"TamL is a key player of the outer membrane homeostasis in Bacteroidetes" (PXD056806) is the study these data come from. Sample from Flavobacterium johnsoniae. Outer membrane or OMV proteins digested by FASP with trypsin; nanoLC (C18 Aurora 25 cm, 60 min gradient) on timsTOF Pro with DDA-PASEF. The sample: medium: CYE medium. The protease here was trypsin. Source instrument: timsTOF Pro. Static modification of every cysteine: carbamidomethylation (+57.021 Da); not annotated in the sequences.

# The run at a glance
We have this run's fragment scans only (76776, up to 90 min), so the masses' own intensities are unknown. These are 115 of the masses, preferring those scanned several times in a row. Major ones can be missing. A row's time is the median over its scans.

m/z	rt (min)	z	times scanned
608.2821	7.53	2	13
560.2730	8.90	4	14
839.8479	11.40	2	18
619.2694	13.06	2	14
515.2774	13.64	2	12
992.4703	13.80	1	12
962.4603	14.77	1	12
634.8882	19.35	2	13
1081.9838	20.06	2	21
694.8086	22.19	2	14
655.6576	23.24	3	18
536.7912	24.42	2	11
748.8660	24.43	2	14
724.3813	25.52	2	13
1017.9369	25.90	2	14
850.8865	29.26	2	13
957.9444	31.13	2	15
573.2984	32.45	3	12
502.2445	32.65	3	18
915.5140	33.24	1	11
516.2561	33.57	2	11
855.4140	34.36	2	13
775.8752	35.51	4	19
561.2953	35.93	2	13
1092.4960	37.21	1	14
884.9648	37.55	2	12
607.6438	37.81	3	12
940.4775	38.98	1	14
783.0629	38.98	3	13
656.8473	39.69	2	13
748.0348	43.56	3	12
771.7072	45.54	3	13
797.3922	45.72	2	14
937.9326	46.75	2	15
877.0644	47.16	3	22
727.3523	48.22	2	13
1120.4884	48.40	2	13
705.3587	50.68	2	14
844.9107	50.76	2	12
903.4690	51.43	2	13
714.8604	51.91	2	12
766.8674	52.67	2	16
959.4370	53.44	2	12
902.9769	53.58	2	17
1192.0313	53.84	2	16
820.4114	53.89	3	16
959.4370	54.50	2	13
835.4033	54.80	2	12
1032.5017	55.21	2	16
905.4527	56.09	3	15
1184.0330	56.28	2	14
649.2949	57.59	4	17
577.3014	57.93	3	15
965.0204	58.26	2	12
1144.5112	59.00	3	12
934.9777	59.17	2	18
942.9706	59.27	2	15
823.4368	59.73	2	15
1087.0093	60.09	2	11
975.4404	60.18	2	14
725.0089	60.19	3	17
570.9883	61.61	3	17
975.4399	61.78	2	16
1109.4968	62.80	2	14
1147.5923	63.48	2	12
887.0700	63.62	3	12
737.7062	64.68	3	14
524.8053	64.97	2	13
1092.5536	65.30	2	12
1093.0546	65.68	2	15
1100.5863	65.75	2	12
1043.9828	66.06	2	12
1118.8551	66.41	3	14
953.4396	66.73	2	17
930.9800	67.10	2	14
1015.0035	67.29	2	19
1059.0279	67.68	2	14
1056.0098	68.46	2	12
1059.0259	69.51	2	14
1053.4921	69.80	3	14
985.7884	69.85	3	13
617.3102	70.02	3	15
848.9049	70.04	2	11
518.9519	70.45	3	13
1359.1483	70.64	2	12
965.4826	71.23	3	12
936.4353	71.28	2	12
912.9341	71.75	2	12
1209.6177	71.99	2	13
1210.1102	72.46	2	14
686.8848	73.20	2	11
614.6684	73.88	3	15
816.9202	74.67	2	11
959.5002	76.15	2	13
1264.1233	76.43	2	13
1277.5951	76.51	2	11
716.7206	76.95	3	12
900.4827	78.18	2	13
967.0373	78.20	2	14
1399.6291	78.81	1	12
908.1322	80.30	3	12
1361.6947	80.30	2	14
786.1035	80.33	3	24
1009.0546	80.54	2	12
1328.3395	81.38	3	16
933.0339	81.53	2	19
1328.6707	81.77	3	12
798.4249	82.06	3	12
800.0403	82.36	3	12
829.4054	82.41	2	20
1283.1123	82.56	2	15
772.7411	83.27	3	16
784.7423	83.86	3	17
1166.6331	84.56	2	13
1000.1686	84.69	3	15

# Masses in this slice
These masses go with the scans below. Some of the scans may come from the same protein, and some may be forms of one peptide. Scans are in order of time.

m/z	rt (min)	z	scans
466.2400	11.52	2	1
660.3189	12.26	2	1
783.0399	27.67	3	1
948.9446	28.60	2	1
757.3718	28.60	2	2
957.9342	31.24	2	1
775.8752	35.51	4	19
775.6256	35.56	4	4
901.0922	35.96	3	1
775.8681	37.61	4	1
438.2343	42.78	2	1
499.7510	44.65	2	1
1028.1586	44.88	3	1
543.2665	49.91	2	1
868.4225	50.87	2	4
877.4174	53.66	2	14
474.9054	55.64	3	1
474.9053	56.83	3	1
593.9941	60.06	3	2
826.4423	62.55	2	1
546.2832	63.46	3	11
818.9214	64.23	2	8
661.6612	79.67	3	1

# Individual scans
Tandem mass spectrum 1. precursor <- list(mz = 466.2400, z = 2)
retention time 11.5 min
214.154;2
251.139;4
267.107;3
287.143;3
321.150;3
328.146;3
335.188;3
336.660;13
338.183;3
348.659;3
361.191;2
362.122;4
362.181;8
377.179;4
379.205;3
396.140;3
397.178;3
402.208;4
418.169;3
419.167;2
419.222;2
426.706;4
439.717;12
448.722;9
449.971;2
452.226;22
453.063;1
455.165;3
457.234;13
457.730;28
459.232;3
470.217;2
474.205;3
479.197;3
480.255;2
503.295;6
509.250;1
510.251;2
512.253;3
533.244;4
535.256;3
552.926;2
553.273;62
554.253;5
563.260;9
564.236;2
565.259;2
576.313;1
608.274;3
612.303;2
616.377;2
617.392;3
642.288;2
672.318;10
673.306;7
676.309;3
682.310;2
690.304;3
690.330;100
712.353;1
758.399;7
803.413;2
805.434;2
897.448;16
Putative peptide: QIHTNYR (almost certain, 99%)
Source protein: Outer membrane protein beta-barrel domain-containing protein (Fjoh_1311, A5FKD0)
Peak assignments: 690.330 = y5, 553.273 = y4, 457.730 = precursor-NH3(2+), 452.226 = y3, 336.660 = y5-H2O(2+), 457.234 = precursor-H2O(2+), 672.318 = y5-H2O, 362.181 = b3-NH3, 673.306 = y5-NH3, 402.208 = y6(2+), 535.256 = y4-H2O, 338.183 = y2, 379.205 = b3, 321.150 = y2-NH3, 361.191 = b3-H2O, 803.413 = y6, 214.154 = a2, 480.255 = b4

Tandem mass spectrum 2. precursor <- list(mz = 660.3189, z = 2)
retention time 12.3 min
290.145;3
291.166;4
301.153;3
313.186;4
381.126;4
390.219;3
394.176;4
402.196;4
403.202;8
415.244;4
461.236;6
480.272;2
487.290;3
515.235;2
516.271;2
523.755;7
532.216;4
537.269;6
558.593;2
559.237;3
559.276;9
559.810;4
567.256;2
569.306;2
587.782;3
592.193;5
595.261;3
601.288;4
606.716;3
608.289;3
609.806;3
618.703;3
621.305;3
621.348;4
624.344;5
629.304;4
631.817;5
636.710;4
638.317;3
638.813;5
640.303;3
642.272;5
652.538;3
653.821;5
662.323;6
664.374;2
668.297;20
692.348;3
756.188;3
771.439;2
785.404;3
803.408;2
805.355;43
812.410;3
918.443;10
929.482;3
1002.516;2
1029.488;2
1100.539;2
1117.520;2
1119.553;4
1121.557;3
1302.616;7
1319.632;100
Putative peptide: TTAQIHTNYRD (almost certain, 99%)
Source protein: Outer membrane protein beta-barrel domain-containing protein (Fjoh_1311, A5FKD0)
Peak assignments: 1319.632 = precursor, 805.355 = y6, 668.297 = y5, 918.443 = y7, 559.276 = y9(2+), 523.755 = y8(2+), 601.288 = y10-NH3(2+), 402.196 = b4, 313.186 = AQI internal, 394.176 = y6-H2O(2+), 290.145 = y2, 609.806 = y10(2+), 301.153 = TAQ internal, 1117.520 = y9, 515.235 = y8-NH3(2+), 567.256 = y4, 1029.488 = y8-NH3

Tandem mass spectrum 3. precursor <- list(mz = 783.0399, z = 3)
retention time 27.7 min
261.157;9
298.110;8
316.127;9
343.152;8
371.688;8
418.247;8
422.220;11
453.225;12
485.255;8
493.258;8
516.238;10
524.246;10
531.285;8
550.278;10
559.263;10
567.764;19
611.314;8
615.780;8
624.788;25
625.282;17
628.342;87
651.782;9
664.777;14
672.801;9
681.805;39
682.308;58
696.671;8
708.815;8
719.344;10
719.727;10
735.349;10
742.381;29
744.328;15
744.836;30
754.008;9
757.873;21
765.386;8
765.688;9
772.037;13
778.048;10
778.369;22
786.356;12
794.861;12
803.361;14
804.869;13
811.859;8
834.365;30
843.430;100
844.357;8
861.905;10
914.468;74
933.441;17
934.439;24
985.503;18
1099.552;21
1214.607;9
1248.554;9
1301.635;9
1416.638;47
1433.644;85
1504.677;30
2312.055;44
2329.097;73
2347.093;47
Putative peptide: NYRDGLDVNSNNAATNPNGVNK (almost certain, 99%)
Source protein: Outer membrane protein beta-barrel domain-containing protein (Fjoh_1311, A5FKD0)
Peak assignments: 843.430 = y8, 628.342 = y6, 1433.644 = b13, 914.468 = y9, 682.308 = b12(2+) iso1, 1416.638 = b13-NH3, 2347.093 = precursor, 681.805 = b12(2+), 834.365 = b7, 1504.677 = b14, 742.381 = y7, 624.788 = b11(2+), 1099.552 = y11, 567.764 = b10(2+), 985.503 = y10, 933.441 = b8, 744.328 = b14-NH3(2+), 803.361 = b15(2+), 794.861 = b15-NH3(2+), 422.220 = y8(2+), 550.278 = y11(2+), 524.246 = b9(2+), 719.344 = b6, 316.127 = NSN internal, 1248.554 = b11, 261.157 = y2, 672.801 = b12-H2O(2+), 611.314 = y6-NH3, 493.258 = y10(2+), 615.780 = b11-H2O(2+), 708.815 = b13-NH3(2+), 531.285 = y5

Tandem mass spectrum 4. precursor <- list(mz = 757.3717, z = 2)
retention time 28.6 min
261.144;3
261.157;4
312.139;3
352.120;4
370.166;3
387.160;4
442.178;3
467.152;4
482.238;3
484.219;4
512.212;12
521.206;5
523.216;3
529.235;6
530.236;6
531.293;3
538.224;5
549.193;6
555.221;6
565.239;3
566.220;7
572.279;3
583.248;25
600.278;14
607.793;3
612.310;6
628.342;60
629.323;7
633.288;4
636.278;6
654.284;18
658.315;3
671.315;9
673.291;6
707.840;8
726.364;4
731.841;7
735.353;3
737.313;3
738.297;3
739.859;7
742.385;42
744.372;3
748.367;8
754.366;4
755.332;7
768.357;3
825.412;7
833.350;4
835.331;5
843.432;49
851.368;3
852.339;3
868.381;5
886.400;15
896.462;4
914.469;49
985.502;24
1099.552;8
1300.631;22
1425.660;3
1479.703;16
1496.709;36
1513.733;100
Compared with scan 3, the neutral mass is about 833.37 Da lighter. Shared peaks include that scan's y2, y5, y6, y7, y8, y9, y10 and y11. Moved by the same mass: scan 3's b13 to 600.278 (b6 here), b14 to 671.315 (b7 here).
Putative peptide: VNSNNAATNPNGVNK (almost certain, 99%)
Source protein: Outer membrane protein beta-barrel domain-containing protein (Fjoh_1311, A5FKD0)
Peak assignments: 1513.733 = precursor, 628.342 = y6, 914.469 = y9, 843.432 = y8, 742.385 = y7, 583.248 = b6-NH3, 985.502 = y10, 1300.631 = y13, 654.284 = b7-NH3, 886.400 = b9, 600.278 = b6, 512.212 = b5-NH3, 671.315 = b7, 1099.552 = y11, 707.840 = y14(2+), 748.367 = precursor-H2O(2+), 825.412 = y8-H2O, 755.332 = b8-NH3, 529.235 = b5, 868.381 = b9-H2O, 387.160 = SNNA internal, 896.462 = y9-H2O, 261.157 = y2, 531.293 = y5, 482.238 = PNGVN internal, 572.279 = a6

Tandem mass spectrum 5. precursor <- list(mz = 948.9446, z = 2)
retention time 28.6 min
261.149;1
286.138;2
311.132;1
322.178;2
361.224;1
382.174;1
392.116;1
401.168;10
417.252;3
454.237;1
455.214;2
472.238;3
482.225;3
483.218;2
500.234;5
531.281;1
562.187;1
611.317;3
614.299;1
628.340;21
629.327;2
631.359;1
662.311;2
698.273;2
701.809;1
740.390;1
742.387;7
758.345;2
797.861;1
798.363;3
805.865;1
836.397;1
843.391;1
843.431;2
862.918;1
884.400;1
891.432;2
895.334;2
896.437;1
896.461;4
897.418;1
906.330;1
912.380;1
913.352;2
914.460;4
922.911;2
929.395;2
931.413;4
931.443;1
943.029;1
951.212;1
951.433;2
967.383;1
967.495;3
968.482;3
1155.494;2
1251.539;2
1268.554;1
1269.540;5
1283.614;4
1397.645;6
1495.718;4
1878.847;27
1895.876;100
Putative peptide: DGLDVNSN(-nh3)NAATNPNGVNK (less likely, 30%); else DGLDVNSNN(-nh3)AATNPNGVNK (less likely, 30%)
Source protein: Outer membrane protein beta-barrel domain-containing protein (Fjoh_1311, A5FKD0), if the peptide is right
Peak assignments (best match): 628.340 = y6, 401.168 = b4, 742.387 = y7, 1397.645 = y14, 1269.540 = b13, 500.234 = b5, 914.460 = y9, 1283.614 = y13, 896.461 = y9-H2O, 472.238 = a5, 611.317 = y6-NH3, 417.252 = y4, 968.482 = y10-NH3, 967.495 = y10-H2O, 482.225 = b5-H2O, 1155.494 = b12, 895.334 = b9-NH3, 843.431 = y8, 1251.539 = b13-H2O, 286.138 = b3, 891.432 = y18(2+), 912.380 = b9, 531.281 = y5, 797.861 = y16-NH3(2+), 862.918 = y17(2+)

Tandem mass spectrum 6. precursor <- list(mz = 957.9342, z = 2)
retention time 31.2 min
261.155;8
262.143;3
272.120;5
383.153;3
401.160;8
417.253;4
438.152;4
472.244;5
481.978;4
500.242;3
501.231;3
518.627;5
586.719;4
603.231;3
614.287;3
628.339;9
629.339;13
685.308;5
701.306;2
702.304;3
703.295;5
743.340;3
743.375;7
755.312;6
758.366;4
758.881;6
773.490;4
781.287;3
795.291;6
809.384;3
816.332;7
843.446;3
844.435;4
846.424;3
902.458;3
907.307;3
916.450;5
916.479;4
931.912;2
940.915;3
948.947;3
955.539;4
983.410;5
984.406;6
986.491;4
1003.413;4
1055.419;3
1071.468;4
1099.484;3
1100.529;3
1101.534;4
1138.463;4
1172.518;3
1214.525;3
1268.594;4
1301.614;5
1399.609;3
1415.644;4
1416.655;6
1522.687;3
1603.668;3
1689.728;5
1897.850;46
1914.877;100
Putative peptide: DGLDVNSNNAATN(deam)PNGVNK (more likely than not, 65%); else DGLDVNSNNAATNPN(deam)GVNK (less likely, 25%)
Source protein: Outer membrane protein beta-barrel domain-containing protein (Fjoh_1311, A5FKD0)
Peak assignments (best match): 1914.877 = precursor, 628.339 = y6, 261.155 = y2, 401.160 = b4, 743.375 = y7, 984.406 = b10-NH3 iso1, 1416.655 = y14 iso1, 983.410 = b10-NH3, 1301.614 = y13, 417.253 = y4, 1101.534 = y11 iso1, 1415.644 = y14, 986.491 = y10, 1071.468 = b11, 948.947 = precursor-H2O(2+), 500.242 = b5, 614.287 = b6, 1100.529 = y11, 1172.518 = b12, 383.153 = b4-H2O, 701.306 = b7

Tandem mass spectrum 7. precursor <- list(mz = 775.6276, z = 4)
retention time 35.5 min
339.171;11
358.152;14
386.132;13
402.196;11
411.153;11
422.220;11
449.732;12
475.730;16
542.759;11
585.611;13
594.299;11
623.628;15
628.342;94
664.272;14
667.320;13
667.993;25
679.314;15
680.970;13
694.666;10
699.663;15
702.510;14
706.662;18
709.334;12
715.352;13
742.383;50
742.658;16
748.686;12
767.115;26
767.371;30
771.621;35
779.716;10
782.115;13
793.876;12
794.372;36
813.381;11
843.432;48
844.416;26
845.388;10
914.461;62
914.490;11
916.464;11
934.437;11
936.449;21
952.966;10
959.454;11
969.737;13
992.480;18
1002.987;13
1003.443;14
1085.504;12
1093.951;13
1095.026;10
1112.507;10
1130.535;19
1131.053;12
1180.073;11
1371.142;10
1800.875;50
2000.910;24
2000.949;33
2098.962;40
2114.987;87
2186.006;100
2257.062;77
Compared with scan 3, the neutral mass is about 752.38 Da heavier. Recurring here: scan 3's y6, y7, y8, y8(2+) and y9. Shifted by that mass: that scan's b11 to 2000.949 (b18 here), b13 to 2186.006 (b20 here), b14 to 2257.062 (b21 here).
Putative peptide: TTAQIHTNYRDGLDVNSNNAATNPNGVNK (highly likely, 90%)
Source protein: Outer membrane protein beta-barrel domain-containing protein (Fjoh_1311, A5FKD0)
Peak assignments: 2186.006 = b20, 628.342 = y6, 2114.987 = b19, 2257.062 = b21, 914.461 = y9, 742.383 = y7, 843.432 = y8, 2000.949 = b18, 793.876 = b14(2+), 402.196 = b4, 422.220 = y8(2+)

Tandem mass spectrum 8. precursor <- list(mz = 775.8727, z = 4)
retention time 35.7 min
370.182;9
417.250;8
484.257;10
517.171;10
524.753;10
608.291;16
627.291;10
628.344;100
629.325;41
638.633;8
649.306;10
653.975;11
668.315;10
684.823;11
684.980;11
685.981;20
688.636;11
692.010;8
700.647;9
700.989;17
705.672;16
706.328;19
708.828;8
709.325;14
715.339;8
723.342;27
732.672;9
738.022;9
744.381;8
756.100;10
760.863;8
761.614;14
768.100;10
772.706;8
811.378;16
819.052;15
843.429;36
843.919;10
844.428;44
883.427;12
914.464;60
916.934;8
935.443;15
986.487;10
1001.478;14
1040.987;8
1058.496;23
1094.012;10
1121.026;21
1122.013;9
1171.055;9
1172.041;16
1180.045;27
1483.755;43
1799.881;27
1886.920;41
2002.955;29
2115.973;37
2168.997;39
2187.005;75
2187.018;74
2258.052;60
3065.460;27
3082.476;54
Putative peptide: TTAQIHTN(deam)YRDGLDVNSNNAATNPNGVNK (about even, 40%); else TTAQ(deam)IHTNYRDGLDVNSNNAATNPNGVNK (less likely, 15%); else TTAQIHTNYRDGLDVN(deam)SNNAATNPNGVNK (less likely, 10%); else TTAQIHTNYRDGLDVNSN(deam)NAATNPNGVNK (less likely, 10%)
Source protein: Outer membrane protein beta-barrel domain-containing protein (Fjoh_1311, A5FKD0), if the peptide is right
Peak assignments (best match): 628.344 = y6, 2187.005 = b20, 2258.052 = b21, 914.464 = y9, 2168.997 = b20-H2O, 2115.973 = b19, 843.429 = y8, 1180.045 = b22(2+), 1058.496 = b19(2+), 1121.026 = b21-NH3(2+), 935.443 = b17-H2O(2+), 1001.478 = b18(2+), 484.257 = y10-H2O(2+), 843.919 = b15(2+), 1094.012 = b20(2+), 1171.055 = b22-H2O(2+), 417.250 = y4

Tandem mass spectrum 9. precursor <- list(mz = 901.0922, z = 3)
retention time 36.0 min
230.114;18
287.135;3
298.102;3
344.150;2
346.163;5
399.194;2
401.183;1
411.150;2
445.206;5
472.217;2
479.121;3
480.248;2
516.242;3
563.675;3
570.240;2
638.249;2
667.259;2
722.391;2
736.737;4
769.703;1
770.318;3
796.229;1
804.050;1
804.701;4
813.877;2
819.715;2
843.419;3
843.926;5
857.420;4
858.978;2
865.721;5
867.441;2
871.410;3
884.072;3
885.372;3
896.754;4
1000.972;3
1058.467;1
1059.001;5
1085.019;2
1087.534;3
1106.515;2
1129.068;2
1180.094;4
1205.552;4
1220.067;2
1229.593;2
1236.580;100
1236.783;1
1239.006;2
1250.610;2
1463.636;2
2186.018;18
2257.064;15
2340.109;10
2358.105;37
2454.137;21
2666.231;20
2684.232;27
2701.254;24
Against scan 7, the neutral mass is about 398.23 Da lighter. The peaks in common include scan 7's b20 and b21. Shifted by that mass: that scan's y6 to 230.114 (y2 here), y8 to 445.206 (y4 here), y9 to 516.242 (y5 here).
Putative peptide: TTAQIHTNYRDGLDVNSNNAATNPN (highly likely, 90%)
Source protein: Outer membrane protein beta-barrel domain-containing protein (Fjoh_1311, A5FKD0)
Peak assignments: 1236.580 = b23(2+), 2358.105 = b22, 2701.254 = precursor, 2454.137 = b23-H2O, 2186.018 = b20, 230.114 = y2, 2257.064 = b21, 2340.109 = b22-H2O, 843.926 = b15(2+) iso1, 445.206 = y4, 1205.552 = y22-H2O(2+), 287.135 = ATN internal, 843.419 = b15(2+), 885.372 = y9-NH3, 1000.972 = b18(2+), 516.242 = y5, 867.441 = b8, 1085.019 = b20-NH3(2+)

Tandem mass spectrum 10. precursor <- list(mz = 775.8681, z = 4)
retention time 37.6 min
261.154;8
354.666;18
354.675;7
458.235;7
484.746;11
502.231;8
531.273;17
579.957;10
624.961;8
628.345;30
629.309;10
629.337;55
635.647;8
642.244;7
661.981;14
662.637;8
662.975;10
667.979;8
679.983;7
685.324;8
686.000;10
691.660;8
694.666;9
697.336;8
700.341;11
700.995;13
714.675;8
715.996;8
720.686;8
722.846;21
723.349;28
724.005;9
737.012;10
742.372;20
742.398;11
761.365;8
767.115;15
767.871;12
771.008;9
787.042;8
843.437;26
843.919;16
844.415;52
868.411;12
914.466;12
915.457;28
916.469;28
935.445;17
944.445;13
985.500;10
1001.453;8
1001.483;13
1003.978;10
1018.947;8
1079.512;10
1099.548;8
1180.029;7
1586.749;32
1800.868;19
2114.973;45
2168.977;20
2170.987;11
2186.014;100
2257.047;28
Against scan 7, this peptide measures about 0.96 Da heavier. Shared peaks include scan 7's y6, y7, y8 and y9.
Putative peptide: TTAQIHTN(deam)YRDGLDVNSNNAATNPNGVNK (about even, 60%); else TTAQ(deam)IHTNYRDGLDVNSNNAATNPNGVNK (less likely, 15%); else TTAQIHTNYRDGLDVN(deam)SNNAATNPNGVNK (less likely, 10%)
Source protein: Outer membrane protein beta-barrel domain-containing protein (Fjoh_1311, A5FKD0)
Peak assignments (best match): 628.345 = y6, 843.437 = y8, 742.372 = y7, 2168.977 = b20-H2O, 1800.868 = b16, 935.445 = b17-H2O(2+), 843.919 = b15(2+), 944.445 = b17(2+), 868.411 = b8, 914.466 = y9, 484.746 = y10-NH3(2+), 985.500 = y10, 1099.548 = y11, 787.042 = b22(3+), 667.979 = b18(3+), 261.154 = y2, 1001.453 = b18(2+), 1180.029 = b22(2+)

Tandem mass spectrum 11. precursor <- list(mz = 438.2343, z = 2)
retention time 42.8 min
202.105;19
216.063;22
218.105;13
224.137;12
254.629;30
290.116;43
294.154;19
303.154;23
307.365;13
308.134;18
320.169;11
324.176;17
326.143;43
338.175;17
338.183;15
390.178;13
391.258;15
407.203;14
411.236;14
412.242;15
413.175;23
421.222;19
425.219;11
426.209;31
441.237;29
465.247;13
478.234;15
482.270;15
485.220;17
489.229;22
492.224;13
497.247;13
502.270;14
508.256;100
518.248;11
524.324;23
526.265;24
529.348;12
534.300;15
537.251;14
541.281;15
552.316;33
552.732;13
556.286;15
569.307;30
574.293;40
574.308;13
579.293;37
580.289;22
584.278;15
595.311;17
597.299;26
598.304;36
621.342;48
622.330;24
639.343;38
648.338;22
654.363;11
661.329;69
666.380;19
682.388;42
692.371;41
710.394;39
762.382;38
Putative peptide: LTSHLSAF (almost certain, 99%)
Source protein: Outer membrane protein beta-barrel domain-containing protein (Fjoh_1311, A5FKD0)
Peak assignments: 661.329 = y6, 621.342 = b6-H2O, 682.388 = a7, 692.371 = b7-H2O, 574.293 = y5, 710.394 = b7, 639.343 = b6, 762.382 = y7, 552.316 = b5, 421.222 = b4-H2O, 338.183 = SHL internal, 534.300 = b5-H2O, 556.286 = y5-H2O

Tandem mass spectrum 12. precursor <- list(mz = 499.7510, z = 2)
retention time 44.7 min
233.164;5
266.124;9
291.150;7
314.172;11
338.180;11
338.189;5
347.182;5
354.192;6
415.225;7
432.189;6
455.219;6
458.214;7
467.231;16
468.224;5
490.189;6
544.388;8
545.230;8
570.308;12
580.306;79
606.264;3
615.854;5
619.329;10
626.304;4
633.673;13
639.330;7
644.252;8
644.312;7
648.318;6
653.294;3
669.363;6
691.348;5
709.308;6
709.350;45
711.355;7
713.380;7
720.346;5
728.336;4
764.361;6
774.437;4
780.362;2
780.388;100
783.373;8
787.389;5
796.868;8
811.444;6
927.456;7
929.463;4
Putative peptide: AFAELEYR (almost certain, 99%)
Source protein: Outer membrane protein beta-barrel domain-containing protein (Fjoh_1311, A5FKD0)
Peak assignments: 780.388 = y6, 580.306 = y4, 709.350 = y5, 467.231 = y3, 314.172 = AEL internal, 338.180 = y2, 927.456 = y7, 455.219 = y7-H2O(2+), 691.348 = y5-H2O

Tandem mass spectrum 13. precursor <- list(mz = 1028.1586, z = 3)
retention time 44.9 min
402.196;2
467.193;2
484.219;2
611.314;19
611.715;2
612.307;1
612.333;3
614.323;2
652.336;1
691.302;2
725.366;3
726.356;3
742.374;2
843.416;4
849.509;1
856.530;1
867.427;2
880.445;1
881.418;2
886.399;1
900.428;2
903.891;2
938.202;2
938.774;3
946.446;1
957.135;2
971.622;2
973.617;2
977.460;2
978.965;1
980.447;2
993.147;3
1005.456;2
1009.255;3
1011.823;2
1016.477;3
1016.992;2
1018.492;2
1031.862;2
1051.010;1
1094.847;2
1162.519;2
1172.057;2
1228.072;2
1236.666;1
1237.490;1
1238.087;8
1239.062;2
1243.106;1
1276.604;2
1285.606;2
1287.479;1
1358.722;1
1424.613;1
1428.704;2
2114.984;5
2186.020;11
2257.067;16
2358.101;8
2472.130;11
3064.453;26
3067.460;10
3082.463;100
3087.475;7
Putative peptide: TTAQIHTNYRDGLDVNSNNAATNPN(-nh3)GVNK (less likely, 15%); else TTAQIHTNYRDGLDVNSNNAATNPNGVN(-nh3)K (less likely, 15%)
Source protein: Outer membrane protein beta-barrel domain-containing protein (Fjoh_1311, A5FKD0), if the peptide is right
Peak assignments (best match): 3082.463 = precursor, 611.314 = y6, 2257.067 = b21, 2472.130 = b23, 2186.020 = b20, 2358.101 = b22, 2114.984 = b19, 843.416 = b15(2+), 725.366 = y7, 900.428 = b16(2+), 1018.492 = y20-NH3(2+), 1228.072 = b23-NH3(2+), 402.196 = b4, 867.427 = b8, 1276.604 = b24-NH3(2+), 652.336 = b6

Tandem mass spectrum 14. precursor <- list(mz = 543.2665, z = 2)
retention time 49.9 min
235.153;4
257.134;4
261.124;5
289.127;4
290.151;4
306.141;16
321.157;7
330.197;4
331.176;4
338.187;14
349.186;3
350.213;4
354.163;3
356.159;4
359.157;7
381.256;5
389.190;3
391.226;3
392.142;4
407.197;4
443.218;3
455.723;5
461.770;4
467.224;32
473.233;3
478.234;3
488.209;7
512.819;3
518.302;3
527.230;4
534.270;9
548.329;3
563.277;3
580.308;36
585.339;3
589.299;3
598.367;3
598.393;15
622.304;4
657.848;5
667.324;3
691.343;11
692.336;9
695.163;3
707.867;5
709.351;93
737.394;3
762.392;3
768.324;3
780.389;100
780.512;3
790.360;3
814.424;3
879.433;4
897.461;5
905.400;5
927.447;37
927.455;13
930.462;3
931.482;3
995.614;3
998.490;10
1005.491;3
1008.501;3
Against scan 12, this peptide measures about 87.03 Da heavier. Shared peaks include that scan's y3, y4, y5, y6 and y7.
Putative peptide: SAFAELEYR (almost certain, 99%)
Source protein: Outer membrane protein beta-barrel domain-containing protein (Fjoh_1311, A5FKD0)
Peak assignments: 780.389 = y6, 709.351 = y5, 580.308 = y4, 467.224 = y3, 306.141 = b3, 927.455 = y7, 691.343 = y5-H2O, 998.490 = y8, 488.209 = b5-H2O, 321.157 = y2-NH3, 455.723 = y7-NH3(2+), 290.151 = AFA internal, 563.277 = y4-NH3

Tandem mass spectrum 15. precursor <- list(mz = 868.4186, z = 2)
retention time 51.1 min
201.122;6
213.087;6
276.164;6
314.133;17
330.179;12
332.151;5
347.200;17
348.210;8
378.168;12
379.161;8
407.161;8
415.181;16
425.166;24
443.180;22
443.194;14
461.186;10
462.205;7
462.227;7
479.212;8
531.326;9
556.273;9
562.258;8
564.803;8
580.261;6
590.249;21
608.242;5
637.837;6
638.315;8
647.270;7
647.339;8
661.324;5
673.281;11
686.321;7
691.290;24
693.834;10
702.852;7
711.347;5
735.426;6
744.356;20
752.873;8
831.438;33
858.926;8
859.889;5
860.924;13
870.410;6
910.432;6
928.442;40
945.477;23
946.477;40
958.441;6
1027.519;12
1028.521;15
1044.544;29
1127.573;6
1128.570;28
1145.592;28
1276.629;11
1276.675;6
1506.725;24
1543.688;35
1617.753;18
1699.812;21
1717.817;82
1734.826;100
Putative peptide: not identified

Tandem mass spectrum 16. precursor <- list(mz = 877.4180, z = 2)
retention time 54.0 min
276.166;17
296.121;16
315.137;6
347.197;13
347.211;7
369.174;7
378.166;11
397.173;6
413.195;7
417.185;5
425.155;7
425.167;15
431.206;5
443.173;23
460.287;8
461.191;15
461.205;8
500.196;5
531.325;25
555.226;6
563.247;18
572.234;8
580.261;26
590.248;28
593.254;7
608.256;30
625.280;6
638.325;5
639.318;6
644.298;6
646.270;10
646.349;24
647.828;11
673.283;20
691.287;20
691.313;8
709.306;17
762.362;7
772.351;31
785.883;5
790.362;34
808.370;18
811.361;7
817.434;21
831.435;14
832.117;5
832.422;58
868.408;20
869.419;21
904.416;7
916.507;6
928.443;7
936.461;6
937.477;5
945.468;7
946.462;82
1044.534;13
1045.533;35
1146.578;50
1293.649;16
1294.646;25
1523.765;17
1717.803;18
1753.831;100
Putative peptide: ETTEFTVN(deam)GQDALATR (more likely than not, 70%); else ETTEFTVNGQ(deam)DALATR (less likely, 25%)
Source protein: Outer membrane protein beta-barrel domain-containing protein (Fjoh_1311, A5FKD0)
Peak assignments (best match): 1753.831 = precursor, 946.462 = y9, 1146.578 = y11, 1045.533 = y10, 790.362 = b7-H2O, 608.256 = b5, 590.248 = b5-H2O, 580.261 = a5, 1294.646 = y12 iso1, 531.325 = y5, 646.349 = y6, 443.173 = b4-H2O, 868.408 = precursor-H2O(2+), 691.287 = b6-H2O, 808.370 = b7, 709.306 = b6, 276.166 = y2, 1293.649 = y12, 461.191 = b4, 831.435 = y8, 347.197 = y3, 378.166 = TEF internal, 460.287 = y4, 762.362 = y14(2+), 928.443 = y9-H2O, 638.325 = y12-H2O(2+)

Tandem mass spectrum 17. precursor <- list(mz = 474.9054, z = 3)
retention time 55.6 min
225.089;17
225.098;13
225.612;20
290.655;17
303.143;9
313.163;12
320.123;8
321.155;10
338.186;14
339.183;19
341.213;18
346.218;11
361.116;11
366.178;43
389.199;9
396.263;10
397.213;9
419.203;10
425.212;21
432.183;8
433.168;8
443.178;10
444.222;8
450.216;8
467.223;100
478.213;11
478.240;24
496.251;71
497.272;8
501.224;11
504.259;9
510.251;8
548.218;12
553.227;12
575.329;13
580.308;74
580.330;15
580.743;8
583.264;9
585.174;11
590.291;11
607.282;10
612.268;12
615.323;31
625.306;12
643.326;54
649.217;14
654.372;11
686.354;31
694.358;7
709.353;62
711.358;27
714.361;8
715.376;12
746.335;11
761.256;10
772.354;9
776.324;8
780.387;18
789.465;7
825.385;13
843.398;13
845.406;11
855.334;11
Compared with scan 14, this peptide measures about 337.18 Da heavier. Shared peaks include scan 14's y3, y4, y5 and y6. Moved by the same mass: that scan's b3 to 643.326 (b6 here).
Putative peptide: SHLSAFAELEYR (almost certain, 99%)
Source protein: Outer membrane protein beta-barrel domain-containing protein (Fjoh_1311, A5FKD0)
Peak assignments: 467.223 = y3, 580.308 = y4, 496.251 = b5, 709.353 = y5, 643.326 = b6, 615.323 = a6, 478.240 = b5-H2O, 425.212 = b4, 780.387 = y6, 290.655 = y4(2+), 338.186 = b3, 825.385 = b8-H2O, 843.398 = b8, 225.098 = b2, 313.163 = b6-H2O(2+), 625.306 = b6-H2O, 321.155 = y2-NH3, 714.361 = b7

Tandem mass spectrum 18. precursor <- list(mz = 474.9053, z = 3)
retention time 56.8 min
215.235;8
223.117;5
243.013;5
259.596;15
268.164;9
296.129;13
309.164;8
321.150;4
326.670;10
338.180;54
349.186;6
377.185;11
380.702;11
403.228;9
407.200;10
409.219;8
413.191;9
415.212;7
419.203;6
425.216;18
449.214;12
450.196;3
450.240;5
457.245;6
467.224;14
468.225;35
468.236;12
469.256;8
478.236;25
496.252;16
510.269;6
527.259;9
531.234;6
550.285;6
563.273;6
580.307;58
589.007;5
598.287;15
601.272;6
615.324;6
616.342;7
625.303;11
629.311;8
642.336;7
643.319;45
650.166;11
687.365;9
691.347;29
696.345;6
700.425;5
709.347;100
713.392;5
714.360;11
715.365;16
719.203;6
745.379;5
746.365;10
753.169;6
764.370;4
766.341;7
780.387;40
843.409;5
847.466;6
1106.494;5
The same precursor as scan 17. Recurring here: that scan's b5, b6, b7, b8, y3, y4, y5 and y6.
Putative peptide: SHLSAFAELEYR (almost certain, 98%)
Source protein: Outer membrane protein beta-barrel domain-containing protein (Fjoh_1311, A5FKD0)
Peak assignments: 709.347 = y5, 580.307 = y4, 338.180 = b3, 643.319 = b6, 780.387 = y6, 691.347 = y5-H2O, 478.236 = b5-H2O, 425.216 = b4, 496.252 = b5, 467.224 = y3, 449.214 = y3-H2O, 714.360 = b7, 625.303 = b6-H2O, 407.200 = b4-H2O, 413.191 = b8-H2O(2+), 409.219 = HLSA internal, 563.273 = y4-NH3, 615.324 = a6, 696.345 = b7-H2O, 843.409 = b8, 321.150 = y2-NH3, 450.196 = y3-NH3

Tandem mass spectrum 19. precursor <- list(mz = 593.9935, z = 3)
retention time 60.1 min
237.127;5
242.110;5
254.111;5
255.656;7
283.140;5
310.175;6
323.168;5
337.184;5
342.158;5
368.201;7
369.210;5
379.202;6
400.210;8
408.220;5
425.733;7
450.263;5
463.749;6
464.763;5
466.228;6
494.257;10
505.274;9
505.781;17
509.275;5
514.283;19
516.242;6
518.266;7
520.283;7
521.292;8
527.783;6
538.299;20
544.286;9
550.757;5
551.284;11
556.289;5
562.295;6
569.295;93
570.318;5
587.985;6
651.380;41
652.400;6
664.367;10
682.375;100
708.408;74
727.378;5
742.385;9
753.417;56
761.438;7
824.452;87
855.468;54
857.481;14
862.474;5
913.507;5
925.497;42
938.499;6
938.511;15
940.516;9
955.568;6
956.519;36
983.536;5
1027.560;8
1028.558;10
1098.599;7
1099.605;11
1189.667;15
Putative peptide: KPNPTIGFTAALGTTYK (almost certain, 99%)
Source protein: Outer membrane protein beta-barrel domain-containing protein (Fjoh_1311, A5FKD0)
Peak assignments: 682.375 = y6, 569.295 = y5, 824.452 = y8, 708.408 = b7, 753.417 = y7, 855.468 = b8, 925.497 = y9, 651.380 = b6, 956.519 = b9, 538.299 = b5, 514.283 = b10(2+), 938.511 = b9-H2O, 551.284 = y5-H2O, 664.367 = y6-H2O, 494.257 = y4-H2O, 505.274 = b10-H2O(2+), 1027.560 = b10, 520.283 = b5-H2O, 368.201 = y7-H2O(2+), 1098.599 = b11, 527.783 = y10-H2O(2+), 310.175 = y2, 587.985 = precursor-H2O(3+), 556.289 = y11-H2O(2+), 323.168 = b3-NH3, 727.378 = b15-NH3(2+)

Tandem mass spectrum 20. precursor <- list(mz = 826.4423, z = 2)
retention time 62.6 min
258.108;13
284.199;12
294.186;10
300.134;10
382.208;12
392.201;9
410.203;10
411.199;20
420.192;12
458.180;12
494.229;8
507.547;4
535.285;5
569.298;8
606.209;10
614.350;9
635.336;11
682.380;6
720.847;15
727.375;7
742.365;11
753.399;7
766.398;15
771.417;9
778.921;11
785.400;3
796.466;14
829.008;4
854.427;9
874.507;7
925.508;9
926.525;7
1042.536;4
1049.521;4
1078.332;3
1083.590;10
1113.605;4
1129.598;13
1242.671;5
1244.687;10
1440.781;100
Relative to scan 19, this peptide measures about 128.09 Da lighter. Shared peaks include that scan's y5, y6 and y9. Shifted by that mass: that scan's b5 to 410.203 (b4 here), b8 to 727.375 (b7 here).
Putative peptide: PNPTIGFTAALGTTYK (highly likely, 90%)
Source protein: Outer membrane protein beta-barrel domain-containing protein (Fjoh_1311, A5FKD0)
Peak assignments: 1440.781 = y14, 1129.598 = y11, 382.208 = a4, 410.203 = b4, 1083.590 = b11, 392.201 = b4-H2O, 925.508 = y9, 569.298 = y5, 727.375 = b7, 682.380 = y6, 1242.671 = y12

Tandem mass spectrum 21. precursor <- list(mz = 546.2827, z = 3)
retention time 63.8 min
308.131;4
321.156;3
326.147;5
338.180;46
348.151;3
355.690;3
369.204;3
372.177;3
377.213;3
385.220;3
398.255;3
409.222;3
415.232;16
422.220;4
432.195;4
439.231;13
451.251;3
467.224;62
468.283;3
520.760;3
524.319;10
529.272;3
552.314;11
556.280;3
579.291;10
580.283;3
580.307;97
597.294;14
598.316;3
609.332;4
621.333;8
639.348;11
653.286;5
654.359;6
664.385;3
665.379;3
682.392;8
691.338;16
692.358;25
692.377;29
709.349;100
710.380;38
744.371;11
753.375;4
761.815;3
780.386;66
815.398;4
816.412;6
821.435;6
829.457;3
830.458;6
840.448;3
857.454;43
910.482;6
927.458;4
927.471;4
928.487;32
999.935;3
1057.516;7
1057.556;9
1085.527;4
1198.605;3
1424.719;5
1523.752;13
Compared with scan 17, this peptide measures about 214.13 Da heavier. The peaks in common include scan 17's y3, y4, y5 and y6. Moved by the same mass: scan 17's b2 to 439.231 (b4 here), b3 to 552.314 (b5 here), b4 to 639.348 (b6 here), b5 to 710.380 (b7 here), b6 to 857.454 (b8 here).
Putative peptide: LTSHLSAFAELEYR (almost certain, 99%)
Source protein: Outer membrane protein beta-barrel domain-containing protein (Fjoh_1311, A5FKD0)
Peak assignments: 709.349 = y5, 580.307 = y4, 780.386 = y6, 467.224 = y3, 338.180 = y2, 857.454 = b8, 710.380 = b7, 928.487 = b9, 692.377 = b7-H2O, 691.338 = y5-H2O, 439.231 = b4, 1523.752 = y13, 639.348 = b6, 552.314 = b5, 524.319 = a5, 621.333 = b6-H2O, 682.392 = a7, 1057.516 = b10, 910.482 = b9-H2O, 326.147 = TSH internal, 753.375 = y13-H2O(2+), 1085.527 = y9, 927.458 = y7, 372.177 = ELE internal, 829.457 = a8, 321.156 = y2-NH3, 1198.605 = y10, 355.690 = b7(2+), 409.222 = HLSA internal, 529.272 = b10(2+)

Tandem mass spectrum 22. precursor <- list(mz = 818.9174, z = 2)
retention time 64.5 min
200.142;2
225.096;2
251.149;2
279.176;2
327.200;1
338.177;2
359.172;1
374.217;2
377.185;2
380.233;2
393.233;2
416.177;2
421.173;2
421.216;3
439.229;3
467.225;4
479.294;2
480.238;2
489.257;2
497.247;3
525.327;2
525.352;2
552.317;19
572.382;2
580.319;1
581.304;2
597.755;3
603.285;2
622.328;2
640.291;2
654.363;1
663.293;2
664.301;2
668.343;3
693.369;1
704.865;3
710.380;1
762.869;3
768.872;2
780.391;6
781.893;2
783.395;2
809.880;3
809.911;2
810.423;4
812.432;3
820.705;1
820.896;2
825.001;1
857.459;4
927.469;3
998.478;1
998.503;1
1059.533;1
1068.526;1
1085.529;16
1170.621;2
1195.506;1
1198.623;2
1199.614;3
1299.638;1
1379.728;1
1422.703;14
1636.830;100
The same neutral mass as scan 21, at another charge. Recurring here: scan 21's b8, y2, y3, y4, y6, y7, y9 and y10.
Putative peptide: LTSHLSAFAELEYR (almost certain, 99%)
Source protein: Outer membrane protein beta-barrel domain-containing protein (Fjoh_1311, A5FKD0)
Peak assignments: 1636.830 = precursor, 552.317 = b5, 1085.529 = y9, 1422.703 = y12, 780.391 = y6, 857.459 = b8, 467.225 = y3, 810.423 = precursor-NH3(2+), 421.216 = b4-H2O, 439.229 = b4, 927.469 = y7, 668.343 = y11(2+), 338.177 = y2, 809.911 = precursor-H2O(2+), 1198.623 = y10, 1170.621 = b11, 377.185 = SAFA internal, 580.319 = y4, 710.380 = b7, 1299.638 = b12, 998.503 = y8

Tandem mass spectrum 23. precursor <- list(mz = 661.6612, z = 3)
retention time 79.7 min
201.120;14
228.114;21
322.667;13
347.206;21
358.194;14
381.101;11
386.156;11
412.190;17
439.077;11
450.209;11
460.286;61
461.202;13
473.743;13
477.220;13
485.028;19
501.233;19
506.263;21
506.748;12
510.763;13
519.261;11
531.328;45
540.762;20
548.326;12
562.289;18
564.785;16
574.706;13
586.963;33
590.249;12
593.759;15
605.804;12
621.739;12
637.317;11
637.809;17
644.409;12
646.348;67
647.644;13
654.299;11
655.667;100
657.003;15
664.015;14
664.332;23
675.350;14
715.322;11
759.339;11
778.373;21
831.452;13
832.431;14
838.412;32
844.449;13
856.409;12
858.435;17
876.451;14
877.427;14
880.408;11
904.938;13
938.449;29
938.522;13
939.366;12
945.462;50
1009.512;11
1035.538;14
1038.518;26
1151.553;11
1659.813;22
Putative peptide: TKETTEFTVNGQ(deam)DALATR (more likely than not, 65%); else TKETTEFTVNGQDALATR as its M+1 isotope (less likely, 20%); else TKETTEFTVN(deam)GQDALATR (less likely, 10%)
Source protein: Outer membrane protein beta-barrel domain-containing protein (Fjoh_1311, A5FKD0)
Peak assignments (best match): 655.667 = precursor-H2O(3+), 646.348 = y6, 460.286 = y4, 531.328 = y5, 938.449 = b8, 347.206 = y3, 564.785 = y11-H2O(2+), 832.431 = y8, 877.427 = y16(2+), 904.938 = b17(2+), 1151.553 = b10, 519.261 = b9(2+)

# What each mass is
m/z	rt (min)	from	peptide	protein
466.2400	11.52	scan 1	QIHTNYR	Outer membrane protein beta-barrel domain-containing protein (A5FKD0)
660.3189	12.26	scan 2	TTAQIHTNYRD	Outer membrane protein beta-barrel domain-containing protein (A5FKD0)
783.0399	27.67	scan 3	NYRDGLDVNSNNAATNPNGVNK	Outer membrane protein beta-barrel domain-containing protein (A5FKD0)
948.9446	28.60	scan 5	DGLDVNSN(-nh3)NAATNPNGVNK (only a guess)	Outer membrane protein beta-barrel domain-containing protein (A5FKD0), if the peptide is right
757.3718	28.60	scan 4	VNSNNAATNPNGVNK	Outer membrane protein beta-barrel domain-containing protein (A5FKD0)
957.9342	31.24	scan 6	DGLDVNSNNAATN(deam)PNGVNK (site uncertain)	Outer membrane protein beta-barrel domain-containing protein (A5FKD0)
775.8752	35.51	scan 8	TTAQIHTN(deam)YRDGLDVNSNNAATNPNGVNK (only a guess)	Outer membrane protein beta-barrel domain-containing protein (A5FKD0), if the peptide is right
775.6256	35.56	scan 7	TTAQIHTNYRDGLDVNSNNAATNPNGVNK	Outer membrane protein beta-barrel domain-containing protein (A5FKD0)
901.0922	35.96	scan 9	TTAQIHTNYRDGLDVNSNNAATNPN	Outer membrane protein beta-barrel domain-containing protein (A5FKD0)
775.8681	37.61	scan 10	TTAQIHTN(deam)YRDGLDVNSNNAATNPNGVNK (site uncertain)	Outer membrane protein beta-barrel domain-containing protein (A5FKD0)
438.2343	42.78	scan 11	LTSHLSAF	Outer membrane protein beta-barrel domain-containing protein (A5FKD0)
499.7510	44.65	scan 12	AFAELEYR	Outer membrane protein beta-barrel domain-containing protein (A5FKD0)
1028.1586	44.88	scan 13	TTAQIHTNYRDGLDVNSNNAATNPN(-nh3)GVNK (only a guess)	Outer membrane protein beta-barrel domain-containing protein (A5FKD0), if the peptide is right
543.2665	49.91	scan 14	SAFAELEYR	Outer membrane protein beta-barrel domain-containing protein (A5FKD0)
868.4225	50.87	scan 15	unknown	-
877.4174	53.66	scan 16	ETTEFTVN(deam)GQDALATR (site uncertain)	Outer membrane protein beta-barrel domain-containing protein (A5FKD0)
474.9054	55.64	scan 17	SHLSAFAELEYR	Outer membrane protein beta-barrel domain-containing protein (A5FKD0)
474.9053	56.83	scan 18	SHLSAFAELEYR	Outer membrane protein beta-barrel domain-containing protein (A5FKD0)
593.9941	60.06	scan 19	KPNPTIGFTAALGTTYK	Outer membrane protein beta-barrel domain-containing protein (A5FKD0)
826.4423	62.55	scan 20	PNPTIGFTAALGTTYK	Outer membrane protein beta-barrel domain-containing protein (A5FKD0)
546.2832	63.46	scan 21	LTSHLSAFAELEYR	Outer membrane protein beta-barrel domain-containing protein (A5FKD0)
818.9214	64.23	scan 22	LTSHLSAFAELEYR	Outer membrane protein beta-barrel domain-containing protein (A5FKD0)
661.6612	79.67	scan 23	TKETTEFTVNGQ(deam)DALATR (modification uncertain)	Outer membrane protein beta-barrel domain-containing protein (A5FKD0)

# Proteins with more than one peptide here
- Scans 1, 2, 3, 4, 6, 7, 9, 10, 11, 12, 14, 16, 17, 18, 19, 20, 21, 22 and 23: 16 peptides of Outer membrane protein beta-barrel domain-containing protein (Fjoh_1311, A5FKD0). These scans cover residues 198-228 and 236-282 of its 308 residues. Scans 5, 8 and 13 may belong here too.